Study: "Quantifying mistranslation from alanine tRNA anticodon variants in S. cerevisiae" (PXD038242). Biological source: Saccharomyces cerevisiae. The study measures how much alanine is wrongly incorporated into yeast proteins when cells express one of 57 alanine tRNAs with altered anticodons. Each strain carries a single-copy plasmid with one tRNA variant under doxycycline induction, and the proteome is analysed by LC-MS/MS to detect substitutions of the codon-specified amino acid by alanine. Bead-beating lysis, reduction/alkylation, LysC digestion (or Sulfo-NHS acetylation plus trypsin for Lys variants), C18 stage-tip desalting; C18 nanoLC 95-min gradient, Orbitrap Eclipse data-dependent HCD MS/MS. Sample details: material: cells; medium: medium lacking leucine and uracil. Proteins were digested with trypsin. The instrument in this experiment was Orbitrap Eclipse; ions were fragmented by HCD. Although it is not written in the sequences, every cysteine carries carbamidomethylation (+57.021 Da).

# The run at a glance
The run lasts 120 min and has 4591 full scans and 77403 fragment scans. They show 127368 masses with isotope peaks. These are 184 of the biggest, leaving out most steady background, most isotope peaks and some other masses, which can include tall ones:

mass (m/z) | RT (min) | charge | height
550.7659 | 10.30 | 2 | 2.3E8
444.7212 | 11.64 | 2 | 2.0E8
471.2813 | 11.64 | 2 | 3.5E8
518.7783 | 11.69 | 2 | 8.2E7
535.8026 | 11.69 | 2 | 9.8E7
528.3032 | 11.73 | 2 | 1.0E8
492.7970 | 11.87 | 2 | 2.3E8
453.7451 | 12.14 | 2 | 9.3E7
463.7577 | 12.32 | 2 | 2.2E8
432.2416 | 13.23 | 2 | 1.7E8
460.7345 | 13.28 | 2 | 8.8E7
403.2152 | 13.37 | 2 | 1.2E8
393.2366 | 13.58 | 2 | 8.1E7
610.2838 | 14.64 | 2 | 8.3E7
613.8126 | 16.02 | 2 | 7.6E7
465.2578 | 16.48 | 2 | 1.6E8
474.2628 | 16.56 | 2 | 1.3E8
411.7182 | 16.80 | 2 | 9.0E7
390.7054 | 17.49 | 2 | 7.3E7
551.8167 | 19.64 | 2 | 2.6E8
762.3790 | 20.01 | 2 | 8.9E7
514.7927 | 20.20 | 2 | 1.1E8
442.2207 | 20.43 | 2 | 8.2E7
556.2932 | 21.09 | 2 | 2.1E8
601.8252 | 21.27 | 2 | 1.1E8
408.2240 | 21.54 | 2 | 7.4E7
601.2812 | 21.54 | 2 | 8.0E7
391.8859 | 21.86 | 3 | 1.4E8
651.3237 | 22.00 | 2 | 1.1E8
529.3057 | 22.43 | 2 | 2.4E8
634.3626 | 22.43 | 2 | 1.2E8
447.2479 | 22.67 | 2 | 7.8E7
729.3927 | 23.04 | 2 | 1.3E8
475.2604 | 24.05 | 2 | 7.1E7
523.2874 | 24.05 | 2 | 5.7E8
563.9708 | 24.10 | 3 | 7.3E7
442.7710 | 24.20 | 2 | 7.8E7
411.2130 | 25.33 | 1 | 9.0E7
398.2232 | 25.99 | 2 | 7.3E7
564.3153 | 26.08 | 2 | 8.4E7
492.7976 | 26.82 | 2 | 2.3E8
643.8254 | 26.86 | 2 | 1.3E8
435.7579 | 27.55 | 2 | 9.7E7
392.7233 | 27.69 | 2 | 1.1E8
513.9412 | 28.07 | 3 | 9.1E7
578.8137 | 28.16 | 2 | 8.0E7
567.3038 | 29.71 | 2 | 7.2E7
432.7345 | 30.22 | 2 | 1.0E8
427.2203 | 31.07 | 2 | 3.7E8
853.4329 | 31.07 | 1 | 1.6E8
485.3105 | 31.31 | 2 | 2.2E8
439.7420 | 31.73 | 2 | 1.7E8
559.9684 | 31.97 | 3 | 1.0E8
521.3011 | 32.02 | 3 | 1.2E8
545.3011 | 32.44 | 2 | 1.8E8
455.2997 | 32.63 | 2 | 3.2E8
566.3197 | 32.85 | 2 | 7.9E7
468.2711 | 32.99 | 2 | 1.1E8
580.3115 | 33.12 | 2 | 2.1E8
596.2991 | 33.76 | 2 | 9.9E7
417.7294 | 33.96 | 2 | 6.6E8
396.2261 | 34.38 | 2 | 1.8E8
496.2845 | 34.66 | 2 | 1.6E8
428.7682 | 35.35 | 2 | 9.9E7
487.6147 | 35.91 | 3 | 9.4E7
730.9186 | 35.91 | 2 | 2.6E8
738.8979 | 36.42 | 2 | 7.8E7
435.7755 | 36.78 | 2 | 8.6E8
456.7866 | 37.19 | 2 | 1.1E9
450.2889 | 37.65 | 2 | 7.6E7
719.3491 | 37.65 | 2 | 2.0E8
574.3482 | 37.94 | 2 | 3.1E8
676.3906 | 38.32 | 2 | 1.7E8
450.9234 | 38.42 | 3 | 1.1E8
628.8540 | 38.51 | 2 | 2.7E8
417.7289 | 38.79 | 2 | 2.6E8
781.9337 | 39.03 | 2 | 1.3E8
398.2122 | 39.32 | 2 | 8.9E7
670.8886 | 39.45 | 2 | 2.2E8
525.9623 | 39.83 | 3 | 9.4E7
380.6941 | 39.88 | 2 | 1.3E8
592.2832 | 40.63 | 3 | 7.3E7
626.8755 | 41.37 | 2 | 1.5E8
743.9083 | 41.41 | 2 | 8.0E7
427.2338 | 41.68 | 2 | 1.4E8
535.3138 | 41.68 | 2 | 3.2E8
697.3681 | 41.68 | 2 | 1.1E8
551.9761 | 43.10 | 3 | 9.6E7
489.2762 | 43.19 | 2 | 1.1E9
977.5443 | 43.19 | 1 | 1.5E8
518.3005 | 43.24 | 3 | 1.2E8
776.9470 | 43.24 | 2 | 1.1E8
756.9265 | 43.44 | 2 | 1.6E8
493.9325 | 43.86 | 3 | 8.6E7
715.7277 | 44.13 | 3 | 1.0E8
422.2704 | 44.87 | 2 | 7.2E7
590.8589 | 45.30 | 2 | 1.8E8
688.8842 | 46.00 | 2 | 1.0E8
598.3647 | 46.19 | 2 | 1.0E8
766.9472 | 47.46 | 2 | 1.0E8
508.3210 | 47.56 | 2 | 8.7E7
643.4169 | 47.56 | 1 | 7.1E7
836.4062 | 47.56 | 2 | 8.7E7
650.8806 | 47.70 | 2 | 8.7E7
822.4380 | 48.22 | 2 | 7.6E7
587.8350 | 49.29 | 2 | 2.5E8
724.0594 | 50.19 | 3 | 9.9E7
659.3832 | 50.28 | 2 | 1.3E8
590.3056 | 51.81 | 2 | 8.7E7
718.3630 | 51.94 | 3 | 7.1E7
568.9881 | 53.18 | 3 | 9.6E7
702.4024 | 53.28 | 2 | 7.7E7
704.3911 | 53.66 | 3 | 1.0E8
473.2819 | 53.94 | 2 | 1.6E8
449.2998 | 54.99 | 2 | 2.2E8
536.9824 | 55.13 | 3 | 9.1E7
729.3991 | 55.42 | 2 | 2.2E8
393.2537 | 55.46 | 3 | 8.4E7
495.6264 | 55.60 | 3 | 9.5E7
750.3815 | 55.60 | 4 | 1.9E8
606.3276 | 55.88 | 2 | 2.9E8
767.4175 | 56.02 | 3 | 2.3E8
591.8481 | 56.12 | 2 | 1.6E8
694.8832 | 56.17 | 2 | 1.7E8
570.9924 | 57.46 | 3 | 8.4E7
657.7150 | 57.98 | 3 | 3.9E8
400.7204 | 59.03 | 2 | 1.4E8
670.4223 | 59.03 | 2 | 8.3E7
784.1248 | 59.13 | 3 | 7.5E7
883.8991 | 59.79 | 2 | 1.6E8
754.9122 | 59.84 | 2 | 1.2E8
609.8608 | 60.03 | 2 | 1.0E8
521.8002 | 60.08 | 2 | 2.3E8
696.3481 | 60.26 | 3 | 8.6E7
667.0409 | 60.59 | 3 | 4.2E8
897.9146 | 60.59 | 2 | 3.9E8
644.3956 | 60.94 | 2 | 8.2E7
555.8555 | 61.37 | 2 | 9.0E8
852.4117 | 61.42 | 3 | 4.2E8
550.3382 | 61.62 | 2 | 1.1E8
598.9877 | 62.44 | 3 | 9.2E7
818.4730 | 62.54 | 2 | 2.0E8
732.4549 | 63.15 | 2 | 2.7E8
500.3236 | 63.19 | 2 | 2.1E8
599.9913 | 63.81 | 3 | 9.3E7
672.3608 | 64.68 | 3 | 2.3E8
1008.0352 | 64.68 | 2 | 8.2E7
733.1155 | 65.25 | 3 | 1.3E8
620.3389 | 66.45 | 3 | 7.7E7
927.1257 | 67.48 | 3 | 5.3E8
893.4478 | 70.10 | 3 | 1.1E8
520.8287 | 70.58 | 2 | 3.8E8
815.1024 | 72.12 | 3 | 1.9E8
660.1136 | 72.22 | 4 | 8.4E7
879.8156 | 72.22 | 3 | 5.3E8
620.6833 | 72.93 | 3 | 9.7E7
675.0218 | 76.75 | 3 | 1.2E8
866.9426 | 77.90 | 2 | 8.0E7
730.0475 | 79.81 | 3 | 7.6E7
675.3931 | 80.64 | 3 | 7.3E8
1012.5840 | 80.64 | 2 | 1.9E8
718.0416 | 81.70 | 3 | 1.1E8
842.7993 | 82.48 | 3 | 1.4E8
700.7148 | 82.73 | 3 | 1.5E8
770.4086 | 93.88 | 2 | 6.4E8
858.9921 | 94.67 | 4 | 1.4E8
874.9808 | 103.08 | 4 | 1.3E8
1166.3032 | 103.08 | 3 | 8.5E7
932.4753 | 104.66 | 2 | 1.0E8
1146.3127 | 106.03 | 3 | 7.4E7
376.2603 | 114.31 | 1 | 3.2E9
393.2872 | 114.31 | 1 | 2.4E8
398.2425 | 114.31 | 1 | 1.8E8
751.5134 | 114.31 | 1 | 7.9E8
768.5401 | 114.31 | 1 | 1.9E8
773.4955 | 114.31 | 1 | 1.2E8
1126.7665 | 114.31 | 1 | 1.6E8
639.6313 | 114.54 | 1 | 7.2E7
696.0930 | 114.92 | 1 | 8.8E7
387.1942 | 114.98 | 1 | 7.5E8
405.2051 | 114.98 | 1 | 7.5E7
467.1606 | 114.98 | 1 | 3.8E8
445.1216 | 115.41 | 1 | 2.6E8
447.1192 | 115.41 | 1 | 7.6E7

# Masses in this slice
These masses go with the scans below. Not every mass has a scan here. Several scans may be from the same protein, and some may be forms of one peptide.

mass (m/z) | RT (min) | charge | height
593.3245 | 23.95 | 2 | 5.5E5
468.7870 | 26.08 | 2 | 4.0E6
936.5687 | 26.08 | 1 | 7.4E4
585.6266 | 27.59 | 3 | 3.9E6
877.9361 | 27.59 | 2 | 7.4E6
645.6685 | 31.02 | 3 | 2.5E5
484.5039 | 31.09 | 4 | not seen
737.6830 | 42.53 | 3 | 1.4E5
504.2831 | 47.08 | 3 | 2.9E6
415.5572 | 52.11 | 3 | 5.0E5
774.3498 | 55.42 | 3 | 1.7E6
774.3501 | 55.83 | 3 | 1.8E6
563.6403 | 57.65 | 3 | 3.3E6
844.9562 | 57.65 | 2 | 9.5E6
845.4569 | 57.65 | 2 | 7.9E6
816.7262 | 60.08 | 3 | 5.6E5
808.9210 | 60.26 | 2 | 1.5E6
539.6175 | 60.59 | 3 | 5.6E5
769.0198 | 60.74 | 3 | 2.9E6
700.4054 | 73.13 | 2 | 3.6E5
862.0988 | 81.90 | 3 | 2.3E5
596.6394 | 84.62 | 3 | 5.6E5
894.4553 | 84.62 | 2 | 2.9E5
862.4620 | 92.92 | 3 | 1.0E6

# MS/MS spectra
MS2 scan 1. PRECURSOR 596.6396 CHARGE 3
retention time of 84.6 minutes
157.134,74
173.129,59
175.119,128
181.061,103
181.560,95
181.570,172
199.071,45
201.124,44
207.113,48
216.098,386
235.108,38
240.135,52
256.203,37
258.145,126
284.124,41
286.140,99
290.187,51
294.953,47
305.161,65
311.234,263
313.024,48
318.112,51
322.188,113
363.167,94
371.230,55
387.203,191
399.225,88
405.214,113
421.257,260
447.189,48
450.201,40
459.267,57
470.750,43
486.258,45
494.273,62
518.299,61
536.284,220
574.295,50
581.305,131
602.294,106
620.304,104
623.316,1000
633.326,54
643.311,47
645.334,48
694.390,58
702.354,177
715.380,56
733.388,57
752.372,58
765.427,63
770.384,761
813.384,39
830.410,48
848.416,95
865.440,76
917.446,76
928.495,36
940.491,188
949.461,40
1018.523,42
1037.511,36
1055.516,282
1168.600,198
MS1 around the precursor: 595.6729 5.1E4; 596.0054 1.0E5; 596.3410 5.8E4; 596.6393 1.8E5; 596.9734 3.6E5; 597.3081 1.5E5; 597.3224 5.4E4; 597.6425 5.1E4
Fragment matches: 175.12 (y1), 322.19 (y2), 421.26 (y3), 536.28 (y4), 623.32 (y5), 770.38 (y6), 940.49 (y7), 470.75 (y7^2+), 1055.52 (y8), 1168.60 (y9), 216.10 (b2), 363.17 (b3), 450.20 (b4), 620.30 (b5), 733.39 (b6), 848.42 (b7), 1018.52 (b8), 305.16 (y2-17), 752.37 (y6-18), 1037.51 (y8-18), 199.07 (b2-17), 602.29 (b5-18), 715.38 (b6-18), 830.41 (b7-18), 574.30 (b9-18^2+), 207.11 (internal FS-28), 235.11 (internal FS), 240.14 (internal SK[+42.0106]-18), 258.15 (internal SK[+42.0106]), 286.14 (internal DK[+42.0106]), 371.23 (internal SK[+42.0106]L), 387.20 (internal FSK[+42.0106]-18), 399.23 (internal K[+42.0106]LD), 405.21 (internal FSK[+42.0106]), 486.26 (internal SK[+42.0106]LD), 518.30 (internal FSK[+42.0106]L)
Peptide call: SQFSK[+42.0106]LDK[+42.0106]FSDVFR
Estimated confidence: 90%
From: Probable ATP-dependent RNA helicase DHR1 (ECM16, Q04217)

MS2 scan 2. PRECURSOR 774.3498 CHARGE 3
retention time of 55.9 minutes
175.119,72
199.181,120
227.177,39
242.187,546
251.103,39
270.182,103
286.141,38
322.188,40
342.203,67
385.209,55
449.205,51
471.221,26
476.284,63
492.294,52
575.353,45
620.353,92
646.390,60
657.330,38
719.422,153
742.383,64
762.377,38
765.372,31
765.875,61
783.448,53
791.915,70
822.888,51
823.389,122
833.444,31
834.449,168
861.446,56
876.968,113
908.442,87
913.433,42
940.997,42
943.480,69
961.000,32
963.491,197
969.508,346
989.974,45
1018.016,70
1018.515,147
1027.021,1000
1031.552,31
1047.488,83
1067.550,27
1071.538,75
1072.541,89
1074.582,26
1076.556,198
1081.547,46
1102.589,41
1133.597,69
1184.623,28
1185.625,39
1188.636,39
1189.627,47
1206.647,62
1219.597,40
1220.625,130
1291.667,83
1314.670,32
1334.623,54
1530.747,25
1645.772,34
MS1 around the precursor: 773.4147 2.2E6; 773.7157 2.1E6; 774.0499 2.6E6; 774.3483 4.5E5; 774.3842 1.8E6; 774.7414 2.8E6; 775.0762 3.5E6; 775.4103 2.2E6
Fragment matches: 175.12 (y1), 913.43 (y7), 286.14 (b3)
Peptide call: DGLNDAYDGLAM[+15.9949]GVHAEK[+42.0106]CAR
Estimated confidence: 60%
From: Acetyl-CoA acetyltransferase (ERG10, P41338), if the peptide is right

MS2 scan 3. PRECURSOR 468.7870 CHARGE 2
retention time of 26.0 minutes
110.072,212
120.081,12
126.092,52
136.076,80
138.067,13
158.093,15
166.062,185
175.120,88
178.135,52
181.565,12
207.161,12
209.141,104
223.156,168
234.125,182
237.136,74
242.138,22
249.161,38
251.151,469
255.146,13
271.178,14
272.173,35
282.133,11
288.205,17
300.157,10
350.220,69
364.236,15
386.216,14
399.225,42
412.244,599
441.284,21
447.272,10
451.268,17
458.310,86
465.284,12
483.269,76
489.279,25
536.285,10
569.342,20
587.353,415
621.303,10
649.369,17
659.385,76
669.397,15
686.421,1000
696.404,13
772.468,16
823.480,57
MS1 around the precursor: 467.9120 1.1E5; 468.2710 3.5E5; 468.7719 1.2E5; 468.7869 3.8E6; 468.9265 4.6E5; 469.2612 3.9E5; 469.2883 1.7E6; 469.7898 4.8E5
Fragment matches: 175.12 (y1), 288.21 (y2), 458.31 (y3), 587.35 (y4), 686.42 (y5), 823.48 (y6), 412.24 (y6^2+), 251.15 (b2), 350.22 (b3), 649.37 (b5), 158.09 (y1-17), 271.18 (y2-17), 441.28 (y3-17), 569.34 (y4-18), 669.40 (y5-17), 223.16 (a2), 209.14 (internal HV-28), 237.14 (internal HV), 300.16 (internal EK[+42.0106]), 399.23 (internal VEK[+42.0106]), 536.29 (internal HVEK[+42.0106]), 110.07 (Imm-H), 126.09 (Imm-K(ac)-17)
Peptide call: LHVEK[+42.0106]LR
Estimated confidence: 99%
From: Acetyl-CoA acetyltransferase (ERG10, P41338)
Probably co-isolated: LLHTIETNPNPR, charge 3, m/z 468.93; its peaks: 272.17 (y2), 364.24 (b3), 386.22 (y3), 465.28 (b4), 483.27 (y4)

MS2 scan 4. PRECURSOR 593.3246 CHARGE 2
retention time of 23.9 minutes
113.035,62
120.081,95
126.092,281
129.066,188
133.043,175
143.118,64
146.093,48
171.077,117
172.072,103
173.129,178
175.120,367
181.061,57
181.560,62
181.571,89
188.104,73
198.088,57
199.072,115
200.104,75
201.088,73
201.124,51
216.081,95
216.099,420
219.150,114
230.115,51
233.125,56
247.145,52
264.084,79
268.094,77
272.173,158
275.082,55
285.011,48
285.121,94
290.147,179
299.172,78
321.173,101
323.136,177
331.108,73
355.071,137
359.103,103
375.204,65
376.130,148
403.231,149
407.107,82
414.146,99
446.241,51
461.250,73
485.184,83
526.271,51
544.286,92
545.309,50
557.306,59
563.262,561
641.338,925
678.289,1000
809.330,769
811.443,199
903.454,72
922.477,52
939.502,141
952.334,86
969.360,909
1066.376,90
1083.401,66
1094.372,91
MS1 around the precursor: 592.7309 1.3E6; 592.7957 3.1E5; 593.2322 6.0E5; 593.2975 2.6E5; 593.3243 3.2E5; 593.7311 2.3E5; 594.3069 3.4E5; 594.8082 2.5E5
Fragment matches: 175.12 (y1), 544.29 (y5), 641.34 (y6), 321.17 (y6^2+), 811.44 (y7), 939.50 (y8), 247.15 (b2), 375.20 (b3), 545.31 (b4), 526.27 (y5-18), 922.48 (y8-17), 461.25 (y8-18^2+), 219.15 (a2), 446.24 (internal FQK[+42.0106]), 120.08 (Imm-F), 126.09 (Imm-K(ac)-17), 143.12 (Imm-K(ac))
Peptide call: VFQK[+42.0106]PPQGSR
Estimated confidence: 99%
From: Probable ATP-dependent RNA helicase DHR1 (ECM16, Q04217)
Probably co-isolated: TNCMDCLDR, charge 2, m/z 592.73; its peaks: 216.10 (b2), 290.15 (y2), 376.13 (b3), 403.23 (y3), 563.26 (y4), 678.29 (y5), 809.33 (y6), 969.36 (y7), 1083.40 (y8)

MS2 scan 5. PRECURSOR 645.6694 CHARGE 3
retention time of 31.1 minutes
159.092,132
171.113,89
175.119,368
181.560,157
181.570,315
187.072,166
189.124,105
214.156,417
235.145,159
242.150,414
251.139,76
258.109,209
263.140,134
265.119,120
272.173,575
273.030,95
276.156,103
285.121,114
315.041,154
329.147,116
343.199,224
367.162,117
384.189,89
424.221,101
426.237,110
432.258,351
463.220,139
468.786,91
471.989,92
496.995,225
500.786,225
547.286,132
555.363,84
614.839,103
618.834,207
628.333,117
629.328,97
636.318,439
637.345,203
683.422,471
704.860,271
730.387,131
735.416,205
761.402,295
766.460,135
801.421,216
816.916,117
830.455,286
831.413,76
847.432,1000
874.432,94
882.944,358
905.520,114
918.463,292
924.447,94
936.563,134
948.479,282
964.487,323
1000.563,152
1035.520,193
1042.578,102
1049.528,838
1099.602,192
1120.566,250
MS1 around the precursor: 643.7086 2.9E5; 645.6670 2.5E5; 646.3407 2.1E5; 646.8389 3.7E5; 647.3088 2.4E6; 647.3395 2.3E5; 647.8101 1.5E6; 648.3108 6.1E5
Fragment matches: 175.12 (y1), 735.42 (y6), 905.52 (y7), 1042.58 (y8), 1099.60 (y9), 618.83 (y10^2+), 704.86 (y12^2+), 761.40 (y13^2+), 882.94 (y15^2+), 918.46 (y16^2+), 171.11 (b2), 816.92 (y14-18^2+), 874.43 (y15-17^2+)
Peptide call: VANELGDHGHK[+42.0106]VGYQIR
Estimated confidence: 99%
From: Probable ATP-dependent RNA helicase DHR1 (ECM16, Q04217)

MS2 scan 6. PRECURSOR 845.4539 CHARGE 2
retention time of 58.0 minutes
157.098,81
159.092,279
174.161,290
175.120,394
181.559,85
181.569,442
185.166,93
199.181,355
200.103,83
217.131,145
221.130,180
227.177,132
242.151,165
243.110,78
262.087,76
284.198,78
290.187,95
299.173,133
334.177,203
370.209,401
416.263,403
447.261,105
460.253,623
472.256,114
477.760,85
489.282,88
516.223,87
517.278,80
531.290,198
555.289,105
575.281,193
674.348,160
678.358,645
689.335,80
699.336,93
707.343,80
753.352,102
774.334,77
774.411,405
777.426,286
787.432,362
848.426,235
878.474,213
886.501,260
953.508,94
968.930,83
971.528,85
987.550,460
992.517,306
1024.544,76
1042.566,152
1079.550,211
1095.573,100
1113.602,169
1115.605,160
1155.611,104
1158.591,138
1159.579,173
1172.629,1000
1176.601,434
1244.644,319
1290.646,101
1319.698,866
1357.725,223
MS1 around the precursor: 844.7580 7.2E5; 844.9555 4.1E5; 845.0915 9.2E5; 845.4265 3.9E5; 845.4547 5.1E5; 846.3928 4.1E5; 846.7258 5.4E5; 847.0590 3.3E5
Fragment matches: 175.12 (y1), 460.25 (y4), 575.28 (y5), 674.35 (y6), 787.43 (y7), 886.50 (y8), 987.55 (y9), 1115.61 (y10), 1172.63 (y11), 1319.70 (y12), 200.10 (b3), 370.21 (b4), 517.28 (b5), 1155.61 (y11-17), 489.28 (a5), 299.17 (internal GAK[+42.0106])
Peptide call: AGAK[+42.0106]FGQTVLVDGVER as its M+1 isotope
Estimated confidence: 99%
From: Acetyl-CoA acetyltransferase (ERG10, P41338)

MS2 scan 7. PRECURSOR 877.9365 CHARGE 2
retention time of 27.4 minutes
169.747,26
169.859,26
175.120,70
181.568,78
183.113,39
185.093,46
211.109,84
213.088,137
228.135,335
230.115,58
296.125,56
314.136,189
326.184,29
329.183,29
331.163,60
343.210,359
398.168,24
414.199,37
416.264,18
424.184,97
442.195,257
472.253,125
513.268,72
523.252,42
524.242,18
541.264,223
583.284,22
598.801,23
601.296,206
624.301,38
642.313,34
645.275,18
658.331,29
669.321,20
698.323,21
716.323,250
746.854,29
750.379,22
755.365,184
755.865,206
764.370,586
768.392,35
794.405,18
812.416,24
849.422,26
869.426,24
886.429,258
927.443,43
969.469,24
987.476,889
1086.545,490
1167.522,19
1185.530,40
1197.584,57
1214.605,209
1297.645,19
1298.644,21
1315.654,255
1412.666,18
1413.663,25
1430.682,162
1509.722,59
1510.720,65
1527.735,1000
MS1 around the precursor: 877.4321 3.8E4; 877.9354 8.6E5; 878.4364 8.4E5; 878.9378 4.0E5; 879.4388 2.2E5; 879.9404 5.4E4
Fragment matches: 175.12 (y1), 343.21 (y3), 472.25 (y4), 601.30 (y5), 716.32 (y6), 886.43 (y7), 987.48 (y8), 1086.55 (y9), 1214.61 (y10), 1315.65 (y11), 658.33 (y11^2+), 1430.68 (y12), 1527.74 (y13), 764.37 (y13^2+), 849.42 (y14^2+), 228.14 (b2), 541.26 (b5), 669.32 (b6), 768.39 (b7), 642.31 (b11^2+), 1412.67 (b12), 1509.72 (b13), 755.37 (b13^2+), 326.18 (y3-17), 583.28 (y5-18), 969.47 (y8-18), 1197.58 (y10-17), 598.80 (y10-18^2+), 1297.65 (y11-18), 1413.66 (y12-17), 1510.72 (y13-17), 755.87 (y13-17^2+), 211.11 (b2-17), 523.25 (b5-18), 524.24 (b5-17), 750.38 (b7-18), 513.27 (a5), 185.09 (internal PD-28), 213.09 (internal PD), 230.12 (internal TQ), 296.13 (internal PDT-18), 314.14 (internal PDT), 329.18 (internal TQV), 442.20 (internal PDTQ), 1298.64 (y11-18 13C)
Peptide call: GK[+42.0106]PDTQVTK[+42.0106]DEEPAR
Estimated confidence: 90%
From: Acetyl-CoA acetyltransferase (ERG10, P41338)

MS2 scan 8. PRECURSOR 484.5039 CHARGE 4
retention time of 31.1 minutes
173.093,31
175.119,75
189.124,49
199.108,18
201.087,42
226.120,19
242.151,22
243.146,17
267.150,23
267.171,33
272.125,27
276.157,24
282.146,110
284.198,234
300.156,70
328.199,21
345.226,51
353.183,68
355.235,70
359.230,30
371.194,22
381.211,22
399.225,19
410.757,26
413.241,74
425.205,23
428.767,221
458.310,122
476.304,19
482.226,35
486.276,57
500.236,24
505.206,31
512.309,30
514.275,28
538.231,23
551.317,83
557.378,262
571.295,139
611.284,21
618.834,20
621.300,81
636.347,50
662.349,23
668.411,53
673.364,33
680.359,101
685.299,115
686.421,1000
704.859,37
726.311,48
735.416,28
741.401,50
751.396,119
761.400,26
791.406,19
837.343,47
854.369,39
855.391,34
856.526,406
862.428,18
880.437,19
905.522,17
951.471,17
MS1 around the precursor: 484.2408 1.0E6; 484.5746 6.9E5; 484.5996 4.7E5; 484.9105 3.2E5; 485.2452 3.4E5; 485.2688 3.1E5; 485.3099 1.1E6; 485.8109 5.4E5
Same neutral mass as scan 5, in a different charge state and at about the same time. The peaks in common include scan 5's y1, y6, y7, y10^2+, y12^2+ and y13^2+.
Fragment matches: 175.12 (y1), 636.35 (y5), 735.42 (y6), 905.52 (y7), 618.83 (y10^2+), 704.86 (y12^2+), 761.40 (y13^2+)
Peptide call: VANELGDHGHK[+42.0106]VGYQIR
Estimated confidence: 90%
From: Probable ATP-dependent RNA helicase DHR1 (ECM16, Q04217)

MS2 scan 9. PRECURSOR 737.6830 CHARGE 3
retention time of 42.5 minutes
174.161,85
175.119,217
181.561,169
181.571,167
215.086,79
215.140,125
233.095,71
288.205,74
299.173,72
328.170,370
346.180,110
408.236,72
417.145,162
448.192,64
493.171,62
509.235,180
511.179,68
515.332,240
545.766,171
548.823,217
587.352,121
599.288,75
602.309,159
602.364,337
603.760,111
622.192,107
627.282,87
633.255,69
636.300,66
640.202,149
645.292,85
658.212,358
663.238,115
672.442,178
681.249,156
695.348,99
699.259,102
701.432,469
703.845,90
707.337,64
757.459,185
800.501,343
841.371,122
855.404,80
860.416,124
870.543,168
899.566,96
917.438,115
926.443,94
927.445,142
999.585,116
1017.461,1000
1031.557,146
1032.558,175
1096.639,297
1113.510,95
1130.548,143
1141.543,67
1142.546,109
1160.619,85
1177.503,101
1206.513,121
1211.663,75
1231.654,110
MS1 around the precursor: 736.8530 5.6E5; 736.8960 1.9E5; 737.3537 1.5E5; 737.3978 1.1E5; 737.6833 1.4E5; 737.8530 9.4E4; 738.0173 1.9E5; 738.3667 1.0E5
Fragment matches: 175.12 (y1), 288.21 (y2), 587.35 (y4), 757.46 (y5), 870.54 (y6), 999.59 (y7), 1096.64 (y8), 548.82 (y8^2+), 1211.66 (y9), 511.18 (b4), 699.26 (b6), 493.17 (b4-18), 681.25 (b6-18)
Peptide call: EHDESTPGM[+15.9949]DPELK[+42.0106]K[+42.0106]ELR
Estimated confidence: 85%
From: Probable ATP-dependent RNA helicase DHR1 (ECM16, Q04217)

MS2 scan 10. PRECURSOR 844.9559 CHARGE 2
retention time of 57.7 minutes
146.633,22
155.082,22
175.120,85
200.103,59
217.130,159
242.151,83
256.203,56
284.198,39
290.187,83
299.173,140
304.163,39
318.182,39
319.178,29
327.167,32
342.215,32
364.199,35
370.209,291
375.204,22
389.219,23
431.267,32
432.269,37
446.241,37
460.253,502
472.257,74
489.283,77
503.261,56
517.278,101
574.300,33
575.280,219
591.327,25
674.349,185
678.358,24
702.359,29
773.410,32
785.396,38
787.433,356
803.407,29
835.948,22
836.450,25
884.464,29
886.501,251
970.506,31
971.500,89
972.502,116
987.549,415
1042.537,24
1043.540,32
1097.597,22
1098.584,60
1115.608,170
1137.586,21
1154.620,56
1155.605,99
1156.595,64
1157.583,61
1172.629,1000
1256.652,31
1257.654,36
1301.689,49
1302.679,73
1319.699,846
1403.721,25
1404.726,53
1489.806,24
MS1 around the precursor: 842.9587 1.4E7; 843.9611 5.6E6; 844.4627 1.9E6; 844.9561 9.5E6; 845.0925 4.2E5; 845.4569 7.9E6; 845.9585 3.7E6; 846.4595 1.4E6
Fragment matches: 175.12 (y1), 304.16 (y2), 460.25 (y4), 575.28 (y5), 674.35 (y6), 787.43 (y7), 886.50 (y8), 987.55 (y9), 1115.61 (y10), 1172.63 (y11), 1319.70 (y12), 1489.81 (y13), 200.10 (b3), 370.21 (b4), 517.28 (b5), 574.30 (b6), 702.36 (b7), 803.41 (b8), 1098.58 (y10-17), 1154.62 (y11-18), 1155.61 (y11-17), 1301.69 (y12-18), 1302.68 (y12-17), 785.40 (b8-18), 884.46 (b9-18), 1097.60 (b11-17), 342.22 (a4), 489.28 (a5), 835.95 (prec-18^2+), 242.15 (internal AK[+42.0106]), 290.19 (internal K[+42.0106]F-28), 299.17 (internal GAK[+42.0106]), 318.18 (internal K[+42.0106]F), 375.20 (internal K[+42.0106]FG), 389.22 (internal AK[+42.0106]F), 446.24 (internal GAK[+42.0106]F), 503.26 (internal K[+42.0106]FGQ), 836.45 (prec-18^2+ 13C)
Peptide call: AGAK[+42.0106]FGQTVLVDGVER
Estimated confidence: 99%
From: Acetyl-CoA acetyltransferase (ERG10, P41338)

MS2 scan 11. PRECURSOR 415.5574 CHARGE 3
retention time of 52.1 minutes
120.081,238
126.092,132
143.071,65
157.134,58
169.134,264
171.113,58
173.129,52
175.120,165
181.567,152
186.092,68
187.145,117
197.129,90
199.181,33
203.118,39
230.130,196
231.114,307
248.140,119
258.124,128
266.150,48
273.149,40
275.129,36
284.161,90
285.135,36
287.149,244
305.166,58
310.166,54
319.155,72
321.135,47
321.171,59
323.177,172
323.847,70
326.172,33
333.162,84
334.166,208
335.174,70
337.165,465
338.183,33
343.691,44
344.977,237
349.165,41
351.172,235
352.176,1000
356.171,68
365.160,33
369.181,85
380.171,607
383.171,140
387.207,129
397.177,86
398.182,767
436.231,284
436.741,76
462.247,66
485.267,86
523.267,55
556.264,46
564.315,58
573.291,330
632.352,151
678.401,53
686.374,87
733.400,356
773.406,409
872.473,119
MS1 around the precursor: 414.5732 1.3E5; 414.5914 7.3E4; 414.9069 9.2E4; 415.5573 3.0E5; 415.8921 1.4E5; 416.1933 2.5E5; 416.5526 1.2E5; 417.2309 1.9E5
Fragment matches: 175.12 (y1), 436.23 (y3), 573.29 (y4), 287.15 (y4^2+), 686.37 (y5), 343.69 (y5^2+), 773.41 (y6), 387.21 (y6^2+), 872.47 (y7), 436.74 (y7^2+), 485.27 (y8^2+), 323.85 (y8^3+), 556.26 (y4-17), 335.17 (y5-17^2+), 258.12 (b2-18), 248.14 (a2), 266.15 (internal PVS-18), 284.16 (internal PVS), 338.18 (internal SIH), 120.08 (Imm-F)
Peptide call: QFPVSIHFNR
Estimated confidence: 99%
From: Probable ATP-dependent RNA helicase DHR1 (ECM16, Q04217)

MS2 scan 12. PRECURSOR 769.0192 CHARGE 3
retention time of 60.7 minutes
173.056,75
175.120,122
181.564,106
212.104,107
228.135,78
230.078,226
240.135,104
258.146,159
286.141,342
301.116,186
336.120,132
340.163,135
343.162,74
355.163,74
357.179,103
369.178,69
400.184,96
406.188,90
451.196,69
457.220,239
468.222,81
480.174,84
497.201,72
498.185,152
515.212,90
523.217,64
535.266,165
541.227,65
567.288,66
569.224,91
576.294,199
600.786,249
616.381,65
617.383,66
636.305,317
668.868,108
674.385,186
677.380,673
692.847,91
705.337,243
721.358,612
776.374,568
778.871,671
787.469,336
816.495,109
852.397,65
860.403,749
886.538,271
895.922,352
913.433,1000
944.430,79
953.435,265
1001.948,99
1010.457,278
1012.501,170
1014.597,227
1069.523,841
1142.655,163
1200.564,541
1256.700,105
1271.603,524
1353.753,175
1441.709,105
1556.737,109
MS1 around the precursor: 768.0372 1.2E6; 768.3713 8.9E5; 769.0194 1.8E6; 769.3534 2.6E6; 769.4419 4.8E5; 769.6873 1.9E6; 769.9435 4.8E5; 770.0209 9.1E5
Fragment matches: 175.12 (y1), 406.19 (y3), 576.29 (y4), 705.34 (y5), 776.37 (y6), 913.43 (y7), 457.22 (y7^2+), 1012.50 (y8), 1069.52 (y9), 535.27 (y9^2+), 1200.56 (y10), 600.79 (y10^2+), 1271.60 (y11), 636.31 (y11^2+), 692.85 (y12^2+), 1441.71 (y13), 721.36 (y13^2+), 1556.74 (y14), 778.87 (y14^2+), 860.40 (y15^2+), 895.92 (y16^2+), 953.44 (y17^2+), 1010.46 (y18^2+), 173.06 (b2), 286.14 (b3), 400.18 (b4), 515.21 (b5), 944.43 (y17-18^2+), 1001.95 (y18-17^2+), 497.20 (b5-18), 498.19 (b5-17), 569.22 (b6-17), 258.15 (a3), 228.14 (internal LN), 230.08 (internal ND), 301.12 (internal NDA), 336.12 (internal YDG), 343.16 (internal LND), 357.18 (internal DGLA)
Peptide call: DGLNDAYDGLAMGVHAEK[+42.0106]CAR
Estimated confidence: 99%
From: Acetyl-CoA acetyltransferase (ERG10, P41338)

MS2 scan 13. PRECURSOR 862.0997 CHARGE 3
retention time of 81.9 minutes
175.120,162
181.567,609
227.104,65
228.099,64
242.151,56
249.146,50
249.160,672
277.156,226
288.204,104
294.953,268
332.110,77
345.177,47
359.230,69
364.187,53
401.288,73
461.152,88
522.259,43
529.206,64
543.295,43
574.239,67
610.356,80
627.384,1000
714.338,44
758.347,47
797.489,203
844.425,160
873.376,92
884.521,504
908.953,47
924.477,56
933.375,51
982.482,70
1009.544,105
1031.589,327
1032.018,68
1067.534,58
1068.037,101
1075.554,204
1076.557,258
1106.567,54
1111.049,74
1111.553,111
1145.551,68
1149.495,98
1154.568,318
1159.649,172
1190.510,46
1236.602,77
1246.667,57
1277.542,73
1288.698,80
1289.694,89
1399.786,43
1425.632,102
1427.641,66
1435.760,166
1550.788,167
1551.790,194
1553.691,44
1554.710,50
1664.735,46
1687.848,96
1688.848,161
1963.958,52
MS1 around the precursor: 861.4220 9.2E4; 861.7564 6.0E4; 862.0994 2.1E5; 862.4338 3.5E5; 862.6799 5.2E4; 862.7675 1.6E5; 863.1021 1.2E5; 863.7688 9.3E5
Fragment matches: 175.12 (y1), 288.20 (y2), 401.29 (y3), 627.38 (y5), 797.49 (y6), 884.52 (y7), 1031.59 (y8), 1159.65 (y9), 1288.70 (y10), 1435.76 (y11), 1550.79 (y12), 1687.85 (y13), 844.43 (y13^2+), 908.95 (y14^2+), 1963.96 (y15), 982.48 (y15^2+), 1032.02 (y16^2+), 1067.53 (y17^2+), 1111.05 (y18^2+), 1154.57 (y19^2+), 277.16 (b2), 364.19 (b3), 522.26 (b5), 1425.63 (b12), 1553.69 (b13), 610.36 (y5-17), 249.16 (a2), 227.10 (internal PE), 345.18 (internal SSAV), 529.21 (internal FEHD), 1068.04 (y17^2+ 13C), 1111.55 (y18^2+ 13C), 1289.69 (y10 13C), 1551.79 (y12 13C), 1688.85 (y13 13C)
Peptide call: LYSSAVFEHDFEQFSK[+42.0106]PEILR
Estimated confidence: 99%
From: Probable ATP-dependent RNA helicase DHR1 (ECM16, Q04217)

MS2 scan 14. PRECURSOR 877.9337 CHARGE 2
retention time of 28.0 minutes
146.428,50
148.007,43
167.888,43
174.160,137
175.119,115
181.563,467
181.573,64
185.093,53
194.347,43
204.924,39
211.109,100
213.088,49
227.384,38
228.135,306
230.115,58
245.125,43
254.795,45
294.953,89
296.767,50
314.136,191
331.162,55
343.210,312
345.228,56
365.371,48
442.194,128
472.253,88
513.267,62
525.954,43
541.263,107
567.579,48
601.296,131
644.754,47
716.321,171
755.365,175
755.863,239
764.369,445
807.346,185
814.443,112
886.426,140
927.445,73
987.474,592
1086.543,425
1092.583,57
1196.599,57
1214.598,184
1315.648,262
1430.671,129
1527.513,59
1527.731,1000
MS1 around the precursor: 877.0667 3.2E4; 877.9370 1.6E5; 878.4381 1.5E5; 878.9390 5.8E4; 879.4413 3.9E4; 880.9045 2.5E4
The same precursor as scan 7. Shared peaks include scan 7's y7, y8, y9, y10, y11, y12, y13 and y13^2+.
Fragment matches: 175.12 (y1), 343.21 (y3), 472.25 (y4), 601.30 (y5), 716.32 (y6), 886.43 (y7), 987.47 (y8), 1086.54 (y9), 1214.60 (y10), 1315.65 (y11), 1430.67 (y12), 1527.73 (y13), 764.37 (y13^2+), 228.14 (b2), 541.26 (b5), 755.37 (b13^2+), 1196.60 (y10-18), 755.86 (y13-17^2+), 211.11 (b2-17), 513.27 (a5), 185.09 (internal PD-28), 213.09 (internal PD), 230.12 (internal TQ), 314.14 (internal PDT), 442.19 (internal PDTQ)
Peptide call: GK[+42.0106]PDTQVTK[+42.0106]DEEPAR
Estimated confidence: 90%
From: Acetyl-CoA acetyltransferase (ERG10, P41338)

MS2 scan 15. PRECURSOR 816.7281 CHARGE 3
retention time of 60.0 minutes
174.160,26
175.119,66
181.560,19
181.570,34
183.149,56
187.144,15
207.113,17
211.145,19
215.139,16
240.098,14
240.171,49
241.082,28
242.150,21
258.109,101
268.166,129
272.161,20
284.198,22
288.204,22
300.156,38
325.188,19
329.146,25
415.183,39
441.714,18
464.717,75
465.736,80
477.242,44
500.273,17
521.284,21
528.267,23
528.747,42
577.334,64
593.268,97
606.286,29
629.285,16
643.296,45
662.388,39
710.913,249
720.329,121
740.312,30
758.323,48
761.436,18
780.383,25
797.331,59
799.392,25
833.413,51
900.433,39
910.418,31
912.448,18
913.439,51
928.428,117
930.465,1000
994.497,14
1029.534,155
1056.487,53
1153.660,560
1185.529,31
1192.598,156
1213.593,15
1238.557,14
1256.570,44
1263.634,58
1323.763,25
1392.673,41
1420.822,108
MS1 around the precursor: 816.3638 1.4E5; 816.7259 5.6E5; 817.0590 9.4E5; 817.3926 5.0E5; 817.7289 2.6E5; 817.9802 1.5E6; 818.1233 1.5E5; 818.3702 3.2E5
Fragment matches: 175.12 (y1), 477.24 (y4), 606.29 (y5), 720.33 (y6), 833.41 (y7), 930.47 (y8), 465.74 (y8^2+), 1029.53 (y9), 1192.60 (y10), 1263.63 (y11), 1392.67 (y12), 300.16 (b2), 415.18 (b3), 528.27 (b4), 643.30 (b5), 758.32 (b6), 928.43 (b8), 464.72 (b8^2+), 1056.49 (b9), 528.75 (b9^2+), 1185.53 (b10), 593.27 (b10^2+), 1256.57 (b11), 912.45 (y8-18), 913.44 (y8-17), 740.31 (b6-18), 797.33 (b7-18), 910.42 (b8-18), 1238.56 (b11-18), 272.16 (a2), 500.27 (a4), 900.43 (a8), 183.15 (internal PI-28), 211.15 (internal PI), 240.10 (internal QE-18), 242.15 (internal LQ), 258.11 (internal QE), 325.19 (internal PIN), 329.15 (internal QEA)
Peptide call: K[+42.0106]EDLDDGLQEAYVPINENSTR
Estimated confidence: 70%
Next best: [+42.0106]-KEDLDDGLQEAYVPINENSTR (prob. 25%)
From: Probable ATP-dependent RNA helicase DHR1 (ECM16, Q04217)

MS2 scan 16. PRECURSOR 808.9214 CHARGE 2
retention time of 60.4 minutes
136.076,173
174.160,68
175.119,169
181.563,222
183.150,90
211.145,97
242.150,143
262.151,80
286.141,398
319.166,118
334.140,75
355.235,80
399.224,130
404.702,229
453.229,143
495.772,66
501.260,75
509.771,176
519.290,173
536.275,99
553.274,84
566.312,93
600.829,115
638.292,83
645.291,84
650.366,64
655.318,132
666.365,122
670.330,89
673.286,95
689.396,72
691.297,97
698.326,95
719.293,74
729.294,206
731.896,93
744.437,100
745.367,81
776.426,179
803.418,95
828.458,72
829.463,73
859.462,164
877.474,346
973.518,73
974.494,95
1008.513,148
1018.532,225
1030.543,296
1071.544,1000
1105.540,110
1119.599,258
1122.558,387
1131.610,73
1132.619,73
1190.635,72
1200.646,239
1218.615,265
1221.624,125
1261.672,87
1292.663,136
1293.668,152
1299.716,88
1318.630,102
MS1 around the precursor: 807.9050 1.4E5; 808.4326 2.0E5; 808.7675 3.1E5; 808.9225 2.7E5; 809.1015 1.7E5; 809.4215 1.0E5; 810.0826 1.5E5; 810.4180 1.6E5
Fragment matches: 175.12 (y1), 744.44 (y6), 859.46 (y7), 974.49 (y8), 1071.54 (y9), 536.28 (y9^2+), 1218.62 (y10), 286.14 (b3), 399.22 (b4), 355.24 (internal AK[+42.0106]I)
Peptide call: ADVLFPDDAK[+42.0106]ITNR
Estimated confidence: 99%
From: Probable ATP-dependent RNA helicase DHR1 (ECM16, Q04217)

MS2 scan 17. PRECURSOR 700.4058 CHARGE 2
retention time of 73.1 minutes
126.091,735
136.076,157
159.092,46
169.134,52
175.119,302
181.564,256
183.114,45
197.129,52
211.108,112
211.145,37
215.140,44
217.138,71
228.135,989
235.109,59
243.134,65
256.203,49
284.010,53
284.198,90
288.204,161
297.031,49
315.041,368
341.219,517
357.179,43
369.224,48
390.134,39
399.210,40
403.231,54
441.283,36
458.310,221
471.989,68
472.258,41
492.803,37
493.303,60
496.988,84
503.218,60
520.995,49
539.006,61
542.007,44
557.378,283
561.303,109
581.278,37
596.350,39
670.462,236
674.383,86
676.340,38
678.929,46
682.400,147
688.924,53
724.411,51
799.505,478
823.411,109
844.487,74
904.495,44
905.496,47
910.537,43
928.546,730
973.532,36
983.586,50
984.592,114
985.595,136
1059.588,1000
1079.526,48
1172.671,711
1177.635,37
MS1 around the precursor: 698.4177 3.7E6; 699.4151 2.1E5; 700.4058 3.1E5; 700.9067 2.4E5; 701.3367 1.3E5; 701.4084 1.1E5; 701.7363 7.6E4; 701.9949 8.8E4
Fragment matches: 175.12 (y1), 288.20 (y2), 458.31 (y3), 557.38 (y4), 670.46 (y5), 799.51 (y6), 928.55 (y7), 1059.59 (y8), 1172.67 (y9), 228.14 (b2), 341.22 (b3), 472.26 (b4), 441.28 (y3-17), 910.54 (y7-18), 211.11 (b2-17), 215.14 (internal EI-28), 243.13 (internal EI), 256.20 (internal K[+42.0106]L-28), 284.20 (internal K[+42.0106]L), 390.13 (internal MEE), 503.22 (internal LMEE), 126.09 (Imm-K(ac)-17)
Peptide call: GK[+42.0106]LMEEIVK[+42.0106]LR
Estimated confidence: 90%
From: Probable ATP-dependent RNA helicase DHR1 (ECM16, Q04217)

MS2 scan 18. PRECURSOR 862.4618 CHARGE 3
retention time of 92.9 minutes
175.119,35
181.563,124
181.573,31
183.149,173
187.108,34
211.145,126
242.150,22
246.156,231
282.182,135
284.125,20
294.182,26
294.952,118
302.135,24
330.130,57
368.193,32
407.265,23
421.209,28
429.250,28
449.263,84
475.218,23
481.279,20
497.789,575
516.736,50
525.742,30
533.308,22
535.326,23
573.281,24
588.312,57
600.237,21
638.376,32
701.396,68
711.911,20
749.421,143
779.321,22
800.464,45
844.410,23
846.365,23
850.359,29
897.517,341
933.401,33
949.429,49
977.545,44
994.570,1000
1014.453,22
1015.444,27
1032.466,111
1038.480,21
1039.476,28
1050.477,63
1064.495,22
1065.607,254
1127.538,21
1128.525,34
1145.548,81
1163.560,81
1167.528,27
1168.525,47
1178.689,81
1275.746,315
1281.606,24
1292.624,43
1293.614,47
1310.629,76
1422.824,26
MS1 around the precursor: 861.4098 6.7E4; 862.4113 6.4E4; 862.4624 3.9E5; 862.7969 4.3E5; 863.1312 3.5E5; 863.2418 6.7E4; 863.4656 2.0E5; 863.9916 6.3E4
Fragment matches: 175.12 (y1), 246.16 (y2), 588.31 (y5), 701.40 (y6), 800.46 (y7), 897.52 (y8), 449.26 (y8^2+), 994.57 (y9), 497.79 (y9^2+), 1065.61 (y10), 533.31 (y10^2+), 1178.69 (y11), 1275.75 (y12), 638.38 (y12^2+), 1422.82 (y13), 711.91 (y13^2+), 187.11 (b2), 302.14 (b3), 779.32 (b7), 949.43 (b8), 475.22 (b8^2+), 1050.48 (b9), 525.74 (b9^2+), 1163.56 (b10), 1310.63 (b11), 977.55 (y9-17), 284.13 (b3-18), 1032.47 (b9-18), 516.74 (b9-18^2+), 1145.55 (b10-18), 573.28 (b10-18^2+), 1292.62 (b11-18), 1293.61 (b11-17), 183.15 (internal PI-28), 211.15 (internal PI), 242.15 (internal LQ), 282.18 (internal PIA), 294.18 (internal PPV), 407.27 (internal PPVL), 429.25 (internal FPIA), 535.33 (internal PPVLQ)
Peptide call: VSDFSENK[+42.0106]TLFPIAPPVLQVDAR
Estimated confidence: 99%
From: Probable ATP-dependent RNA helicase DHR1 (ECM16, Q04217)

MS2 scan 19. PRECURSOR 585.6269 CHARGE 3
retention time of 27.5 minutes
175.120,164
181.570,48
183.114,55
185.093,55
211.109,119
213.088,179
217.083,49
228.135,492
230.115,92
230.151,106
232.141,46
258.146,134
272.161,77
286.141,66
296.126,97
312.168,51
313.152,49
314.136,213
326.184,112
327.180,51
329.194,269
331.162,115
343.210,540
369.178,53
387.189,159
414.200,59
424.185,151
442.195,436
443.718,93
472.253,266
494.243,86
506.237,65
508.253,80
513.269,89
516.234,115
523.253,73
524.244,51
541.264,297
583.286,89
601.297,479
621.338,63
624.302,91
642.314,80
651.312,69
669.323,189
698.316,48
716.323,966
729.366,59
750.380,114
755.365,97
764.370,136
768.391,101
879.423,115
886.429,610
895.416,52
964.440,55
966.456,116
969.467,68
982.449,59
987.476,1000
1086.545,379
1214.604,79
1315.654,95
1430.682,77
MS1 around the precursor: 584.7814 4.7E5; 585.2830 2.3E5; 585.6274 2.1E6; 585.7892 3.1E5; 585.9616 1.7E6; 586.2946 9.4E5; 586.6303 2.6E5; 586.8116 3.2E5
The same neutral mass as scan 7, at another charge and at about the same time. Shared peaks include that scan's y6, y7, y8, y9, y10, y11, y12 and y13^2+.
Fragment matches: 175.12 (y1), 343.21 (y3), 472.25 (y4), 601.30 (y5), 716.32 (y6), 886.43 (y7), 443.72 (y7^2+), 987.48 (y8), 494.24 (y8^2+), 1086.55 (y9), 1214.60 (y10), 1315.65 (y11), 1430.68 (y12), 764.37 (y13^2+), 228.14 (b2), 541.26 (b5), 669.32 (b6), 768.39 (b7), 642.31 (b11^2+), 755.37 (b13^2+), 326.18 (y3-17), 583.29 (y5-18), 698.32 (y6-18), 969.47 (y8-18), 211.11 (b2-17), 523.25 (b5-18), 651.31 (b6-18), 750.38 (b7-18), 513.27 (a5), 185.09 (internal PD-28), 213.09 (internal PD), 217.08 (internal DT), 230.12 (internal TQ), 258.15 (internal K[+42.0106]D-28), 272.16 (internal TK[+42.0106]), 286.14 (internal K[+42.0106]D), 296.13 (internal PDT-18), 314.14 (internal PDT), 369.18 (internal TK[+42.0106]D-18), 387.19 (internal TK[+42.0106]D), 442.20 (internal PDTQ), 516.23 (internal TK[+42.0106]DE)
Peptide call: GK[+42.0106]PDTQVTK[+42.0106]DEEPAR
Estimated confidence: 90%
From: Acetyl-CoA acetyltransferase (ERG10, P41338)

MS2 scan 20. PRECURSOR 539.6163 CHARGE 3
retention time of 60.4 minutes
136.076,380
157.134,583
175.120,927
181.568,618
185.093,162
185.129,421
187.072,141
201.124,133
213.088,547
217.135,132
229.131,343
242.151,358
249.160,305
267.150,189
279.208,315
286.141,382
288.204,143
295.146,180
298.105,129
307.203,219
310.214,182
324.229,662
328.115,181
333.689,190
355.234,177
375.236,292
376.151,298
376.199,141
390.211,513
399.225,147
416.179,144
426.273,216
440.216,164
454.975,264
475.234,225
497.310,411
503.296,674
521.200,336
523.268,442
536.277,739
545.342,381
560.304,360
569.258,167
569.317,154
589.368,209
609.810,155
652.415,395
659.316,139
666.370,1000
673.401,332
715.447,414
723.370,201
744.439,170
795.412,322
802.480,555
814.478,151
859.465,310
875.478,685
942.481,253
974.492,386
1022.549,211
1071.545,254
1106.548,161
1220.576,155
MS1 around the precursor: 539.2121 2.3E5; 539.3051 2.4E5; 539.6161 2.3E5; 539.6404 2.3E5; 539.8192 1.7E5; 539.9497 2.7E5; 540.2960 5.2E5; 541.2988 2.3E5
The same neutral mass as scan 16, at another charge and at about the same time. The peaks in common include scan 16's b3, b4, y1, y6, y7, y8, y9 and y9^2+.
Fragment matches: 175.12 (y1), 390.21 (y3), 503.30 (y4), 673.40 (y5), 744.44 (y6), 859.47 (y7), 974.49 (y8), 1071.55 (y9), 536.28 (y9^2+), 609.81 (y10^2+), 187.07 (b2), 286.14 (b3), 399.23 (b4), 328.12 (internal PDD), 355.23 (internal AK[+42.0106]I), 569.26 (internal PDDAK[+42.0106])
Peptide call: ADVLFPDDAK[+42.0106]ITNR
Estimated confidence: 99%
From: Probable ATP-dependent RNA helicase DHR1 (ECM16, Q04217)
Probably co-isolated: AILPDYFEPGSHIR, charge 3, m/z 538.95; its peaks: 185.13 (b2), 288.20 (y2), 569.32 (y5), 666.37 (y6), 795.41 (y7), 942.48 (y8), 1220.58 (y10)

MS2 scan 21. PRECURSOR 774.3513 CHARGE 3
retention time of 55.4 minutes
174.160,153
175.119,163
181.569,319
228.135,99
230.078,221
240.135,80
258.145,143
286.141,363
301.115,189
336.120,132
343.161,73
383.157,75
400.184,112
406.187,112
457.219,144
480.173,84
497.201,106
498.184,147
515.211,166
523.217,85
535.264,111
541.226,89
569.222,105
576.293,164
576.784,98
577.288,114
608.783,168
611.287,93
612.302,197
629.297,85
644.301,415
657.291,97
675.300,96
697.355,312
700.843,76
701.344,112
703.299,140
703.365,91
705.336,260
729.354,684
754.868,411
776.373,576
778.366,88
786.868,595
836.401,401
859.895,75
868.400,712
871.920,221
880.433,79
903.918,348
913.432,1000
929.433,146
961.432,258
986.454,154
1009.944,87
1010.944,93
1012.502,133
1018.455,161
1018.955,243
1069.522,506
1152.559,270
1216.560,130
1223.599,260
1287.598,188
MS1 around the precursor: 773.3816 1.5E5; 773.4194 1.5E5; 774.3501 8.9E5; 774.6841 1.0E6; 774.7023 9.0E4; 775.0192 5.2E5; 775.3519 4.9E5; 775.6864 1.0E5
Relative to scan 12, the neutral mass is about 16.00 Da heavier. The peaks in common include scan 12's y4, y5, y6, y7, y7^2+, y8, y9 and y9^2+. Moved by the same mass, divided by the ion's charge: that scan's y10 to 1216.56, y10^2+ to 608.78, y11 to 1287.60, y11^2+ to 644.30, y12^2+ to 700.84.
Fragment matches: 175.12 (y1), 406.19 (y3), 576.29 (y4), 705.34 (y5), 776.37 (y6), 913.43 (y7), 457.22 (y7^2+), 1012.50 (y8), 1069.52 (y9), 535.26 (y9^2+), 1216.56 (y10), 608.78 (y10^2+), 1287.60 (y11), 644.30 (y11^2+), 700.84 (y12^2+), 729.35 (y13^2+), 786.87 (y14^2+), 868.40 (y15^2+), 903.92 (y16^2+), 961.43 (y17^2+), 1018.46 (y18^2+), 286.14 (b3), 400.18 (b4), 515.21 (b5), 1152.56 (y10-64), 576.78 (y10-64^2+), 1223.60 (y11-64), 612.30 (y11-64^2+), 697.36 (y13-64^2+), 754.87 (y14-64^2+), 836.40 (y15-64^2+), 871.92 (y16-64^2+), 929.43 (y17-64^2+), 986.45 (y18-64^2+), 1009.94 (y18-17^2+), 383.16 (b4-17), 497.20 (b5-18), 498.18 (b5-17), 569.22 (b6-17), 258.15 (a3), 228.14 (internal LN), 230.08 (internal ND), 301.12 (internal NDA), 336.12 (internal YDG), 343.16 (internal LND), 577.29 (y10-64^2+ 13C), 701.34 (y12^2+ 13C), 1018.96 (y18^2+ 13C)
Peptide call: DGLNDAYDGLAM[+15.9949]GVHAEK[+42.0106]CAR
Estimated confidence: 99%
From: Acetyl-CoA acetyltransferase (ERG10, P41338)

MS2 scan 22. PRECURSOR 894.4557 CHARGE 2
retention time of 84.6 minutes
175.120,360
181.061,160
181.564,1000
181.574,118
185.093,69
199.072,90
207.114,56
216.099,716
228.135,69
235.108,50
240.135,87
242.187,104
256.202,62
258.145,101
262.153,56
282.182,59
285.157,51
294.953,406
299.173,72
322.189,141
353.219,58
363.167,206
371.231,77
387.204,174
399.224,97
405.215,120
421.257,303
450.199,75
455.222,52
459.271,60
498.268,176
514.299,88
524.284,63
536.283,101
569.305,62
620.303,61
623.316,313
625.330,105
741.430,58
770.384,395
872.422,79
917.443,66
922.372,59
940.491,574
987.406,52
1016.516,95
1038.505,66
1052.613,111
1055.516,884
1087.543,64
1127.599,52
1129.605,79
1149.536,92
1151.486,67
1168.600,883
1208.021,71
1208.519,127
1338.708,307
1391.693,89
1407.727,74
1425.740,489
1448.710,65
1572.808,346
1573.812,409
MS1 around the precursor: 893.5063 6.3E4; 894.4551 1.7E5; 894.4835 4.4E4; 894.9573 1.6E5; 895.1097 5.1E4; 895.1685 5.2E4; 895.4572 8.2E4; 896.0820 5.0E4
The same neutral mass as scan 1, in a different charge state and at about the same time. Shared peaks include that scan's y2, y3, y4, y5, y6, y7, y8 and y9.
Fragment matches: 175.12 (y1), 322.19 (y2), 421.26 (y3), 536.28 (y4), 623.32 (y5), 770.38 (y6), 940.49 (y7), 1055.52 (y8), 1168.60 (y9), 1338.71 (y10), 1425.74 (y11), 1572.81 (y12), 216.10 (b2), 363.17 (b3), 450.20 (b4), 620.30 (b5), 1407.73 (y11-18), 199.07 (b2-17), 1448.71 (b12-18), 207.11 (internal FS-28), 235.11 (internal FS), 240.14 (internal SK[+42.0106]-18), 258.15 (internal SK[+42.0106]), 353.22 (internal SK[+42.0106]L-18), 371.23 (internal SK[+42.0106]L), 387.20 (internal FSK[+42.0106]-18), 399.22 (internal K[+42.0106]LD), 405.22 (internal FSK[+42.0106]), 1573.81 (y12 13C)
Peptide call: SQFSK[+42.0106]LDK[+42.0106]FSDVFR
Estimated confidence: 90%
From: Probable ATP-dependent RNA helicase DHR1 (ECM16, Q04217)

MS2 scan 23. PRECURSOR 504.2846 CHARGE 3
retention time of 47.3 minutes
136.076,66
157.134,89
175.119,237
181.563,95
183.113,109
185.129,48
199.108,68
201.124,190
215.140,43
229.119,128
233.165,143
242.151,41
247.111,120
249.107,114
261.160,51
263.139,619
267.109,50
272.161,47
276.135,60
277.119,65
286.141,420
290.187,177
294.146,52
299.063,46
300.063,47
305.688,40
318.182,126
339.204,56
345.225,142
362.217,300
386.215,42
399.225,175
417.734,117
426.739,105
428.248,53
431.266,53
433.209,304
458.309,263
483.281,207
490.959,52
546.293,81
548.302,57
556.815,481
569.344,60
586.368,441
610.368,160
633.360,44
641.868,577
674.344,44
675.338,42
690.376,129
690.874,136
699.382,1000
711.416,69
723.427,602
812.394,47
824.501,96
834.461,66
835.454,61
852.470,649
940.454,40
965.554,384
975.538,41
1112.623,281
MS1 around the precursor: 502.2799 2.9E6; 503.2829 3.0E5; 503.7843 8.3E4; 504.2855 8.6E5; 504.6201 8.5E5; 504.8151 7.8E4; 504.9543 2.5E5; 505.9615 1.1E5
Fragment matches: 175.12 (y1), 345.23 (y2), 458.31 (y3), 586.37 (y4), 723.43 (y5), 362.22 (y5^2+), 852.47 (y6), 426.74 (y6^2+), 965.55 (y7), 483.28 (y7^2+), 1112.62 (y8), 556.82 (y8^2+), 641.87 (y9^2+), 428.25 (y9^3+), 699.38 (y10^2+), 229.12 (b2), 399.23 (b3), 546.29 (b4), 569.34 (y4-17), 834.46 (y6-18), 417.73 (y6-18^2+), 548.30 (y8-17^2+), 633.36 (y9-17^2+), 690.38 (y10-18^2+), 690.87 (y10-17^2+), 201.12 (a2), 233.17 (internal FI-28), 242.15 (internal QL), 261.16 (internal FI), 267.11 (internal EH), 286.14 (internal DK[+42.0106]), 290.19 (internal K[+42.0106]F-28), 318.18 (internal K[+42.0106]F), 431.27 (internal K[+42.0106]FI), 433.21 (internal DK[+42.0106]F)
Peptide call: LDK[+42.0106]FIEHQLK[+42.0106]R
Estimated confidence: 90%
From: Probable ATP-dependent RNA helicase DHR1 (ECM16, Q04217)

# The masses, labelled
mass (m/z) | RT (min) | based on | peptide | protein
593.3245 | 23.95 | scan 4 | VFQK[+42.0106]PPQGSR | ECM16
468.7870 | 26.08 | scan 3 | LHVEK[+42.0106]LR | ERG10
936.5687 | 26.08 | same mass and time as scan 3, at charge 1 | LHVEK[+42.0106]LR | ERG10
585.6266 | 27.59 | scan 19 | GK[+42.0106]PDTQVTK[+42.0106]DEEPAR | ERG10
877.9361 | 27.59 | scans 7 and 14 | GK[+42.0106]PDTQVTK[+42.0106]DEEPAR | ERG10
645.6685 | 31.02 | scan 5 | VANELGDHGHK[+42.0106]VGYQIR | ECM16
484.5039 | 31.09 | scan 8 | VANELGDHGHK[+42.0106]VGYQIR | ECM16
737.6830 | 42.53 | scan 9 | EHDESTPGM[+15.9949]DPELK[+42.0106]K[+42.0106]ELR | ECM16
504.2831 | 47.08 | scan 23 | LDK[+42.0106]FIEHQLK[+42.0106]R | ECM16
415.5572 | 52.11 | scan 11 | QFPVSIHFNR | ECM16
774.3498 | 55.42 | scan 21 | DGLNDAYDGLAM[+15.9949]GVHAEK[+42.0106]CAR | ERG10
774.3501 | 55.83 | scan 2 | DGLNDAYDGLAM[+15.9949]GVHAEK[+42.0106]CAR (uncertain) | ERG10, if the peptide is right
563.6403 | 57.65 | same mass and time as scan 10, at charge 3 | AGAK[+42.0106]FGQTVLVDGVER | ERG10
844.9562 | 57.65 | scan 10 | AGAK[+42.0106]FGQTVLVDGVER | ERG10
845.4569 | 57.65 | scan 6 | AGAK[+42.0106]FGQTVLVDGVER as its M+1 isotope | ERG10
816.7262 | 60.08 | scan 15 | K[+42.0106]EDLDDGLQEAYVPINENSTR (site uncertain) | ECM16
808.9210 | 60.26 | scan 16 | ADVLFPDDAK[+42.0106]ITNR | ECM16
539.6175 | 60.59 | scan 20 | ADVLFPDDAK[+42.0106]ITNR | ECM16
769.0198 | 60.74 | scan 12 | DGLNDAYDGLAMGVHAEK[+42.0106]CAR | ERG10
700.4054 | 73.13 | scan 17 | GK[+42.0106]LMEEIVK[+42.0106]LR | ECM16
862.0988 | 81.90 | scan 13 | LYSSAVFEHDFEQFSK[+42.0106]PEILR | ECM16
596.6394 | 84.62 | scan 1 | SQFSK[+42.0106]LDK[+42.0106]FSDVFR | ECM16
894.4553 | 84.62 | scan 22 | SQFSK[+42.0106]LDK[+42.0106]FSDVFR | ECM16
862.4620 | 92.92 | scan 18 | VSDFSENK[+42.0106]TLFPIAPPVLQVDAR | ECM16

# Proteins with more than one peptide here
- Scans 1, 4, 5, 8, 9, 11, 13, 15, 16, 17, 18, 20, 22 and 23: 11 peptides of Probable ATP-dependent RNA helicase DHR1 (ECM16, Q04217). These scans cover residues 97-107, 351-371, 462-478, 564-596, 746-755, 824-844, 967-984, 992-1005, 1032-1042 and 1096-1109 of its 1267 residues.
- Scans 3, 6, 7, 10, 12, 14, 19 and 21: 4 peptides of Acetyl-CoA acetyltransferase (ERG10, P41338). These scans cover residues 133-169 and 212-233 of its 398 residues. Scan 2 may belong here too.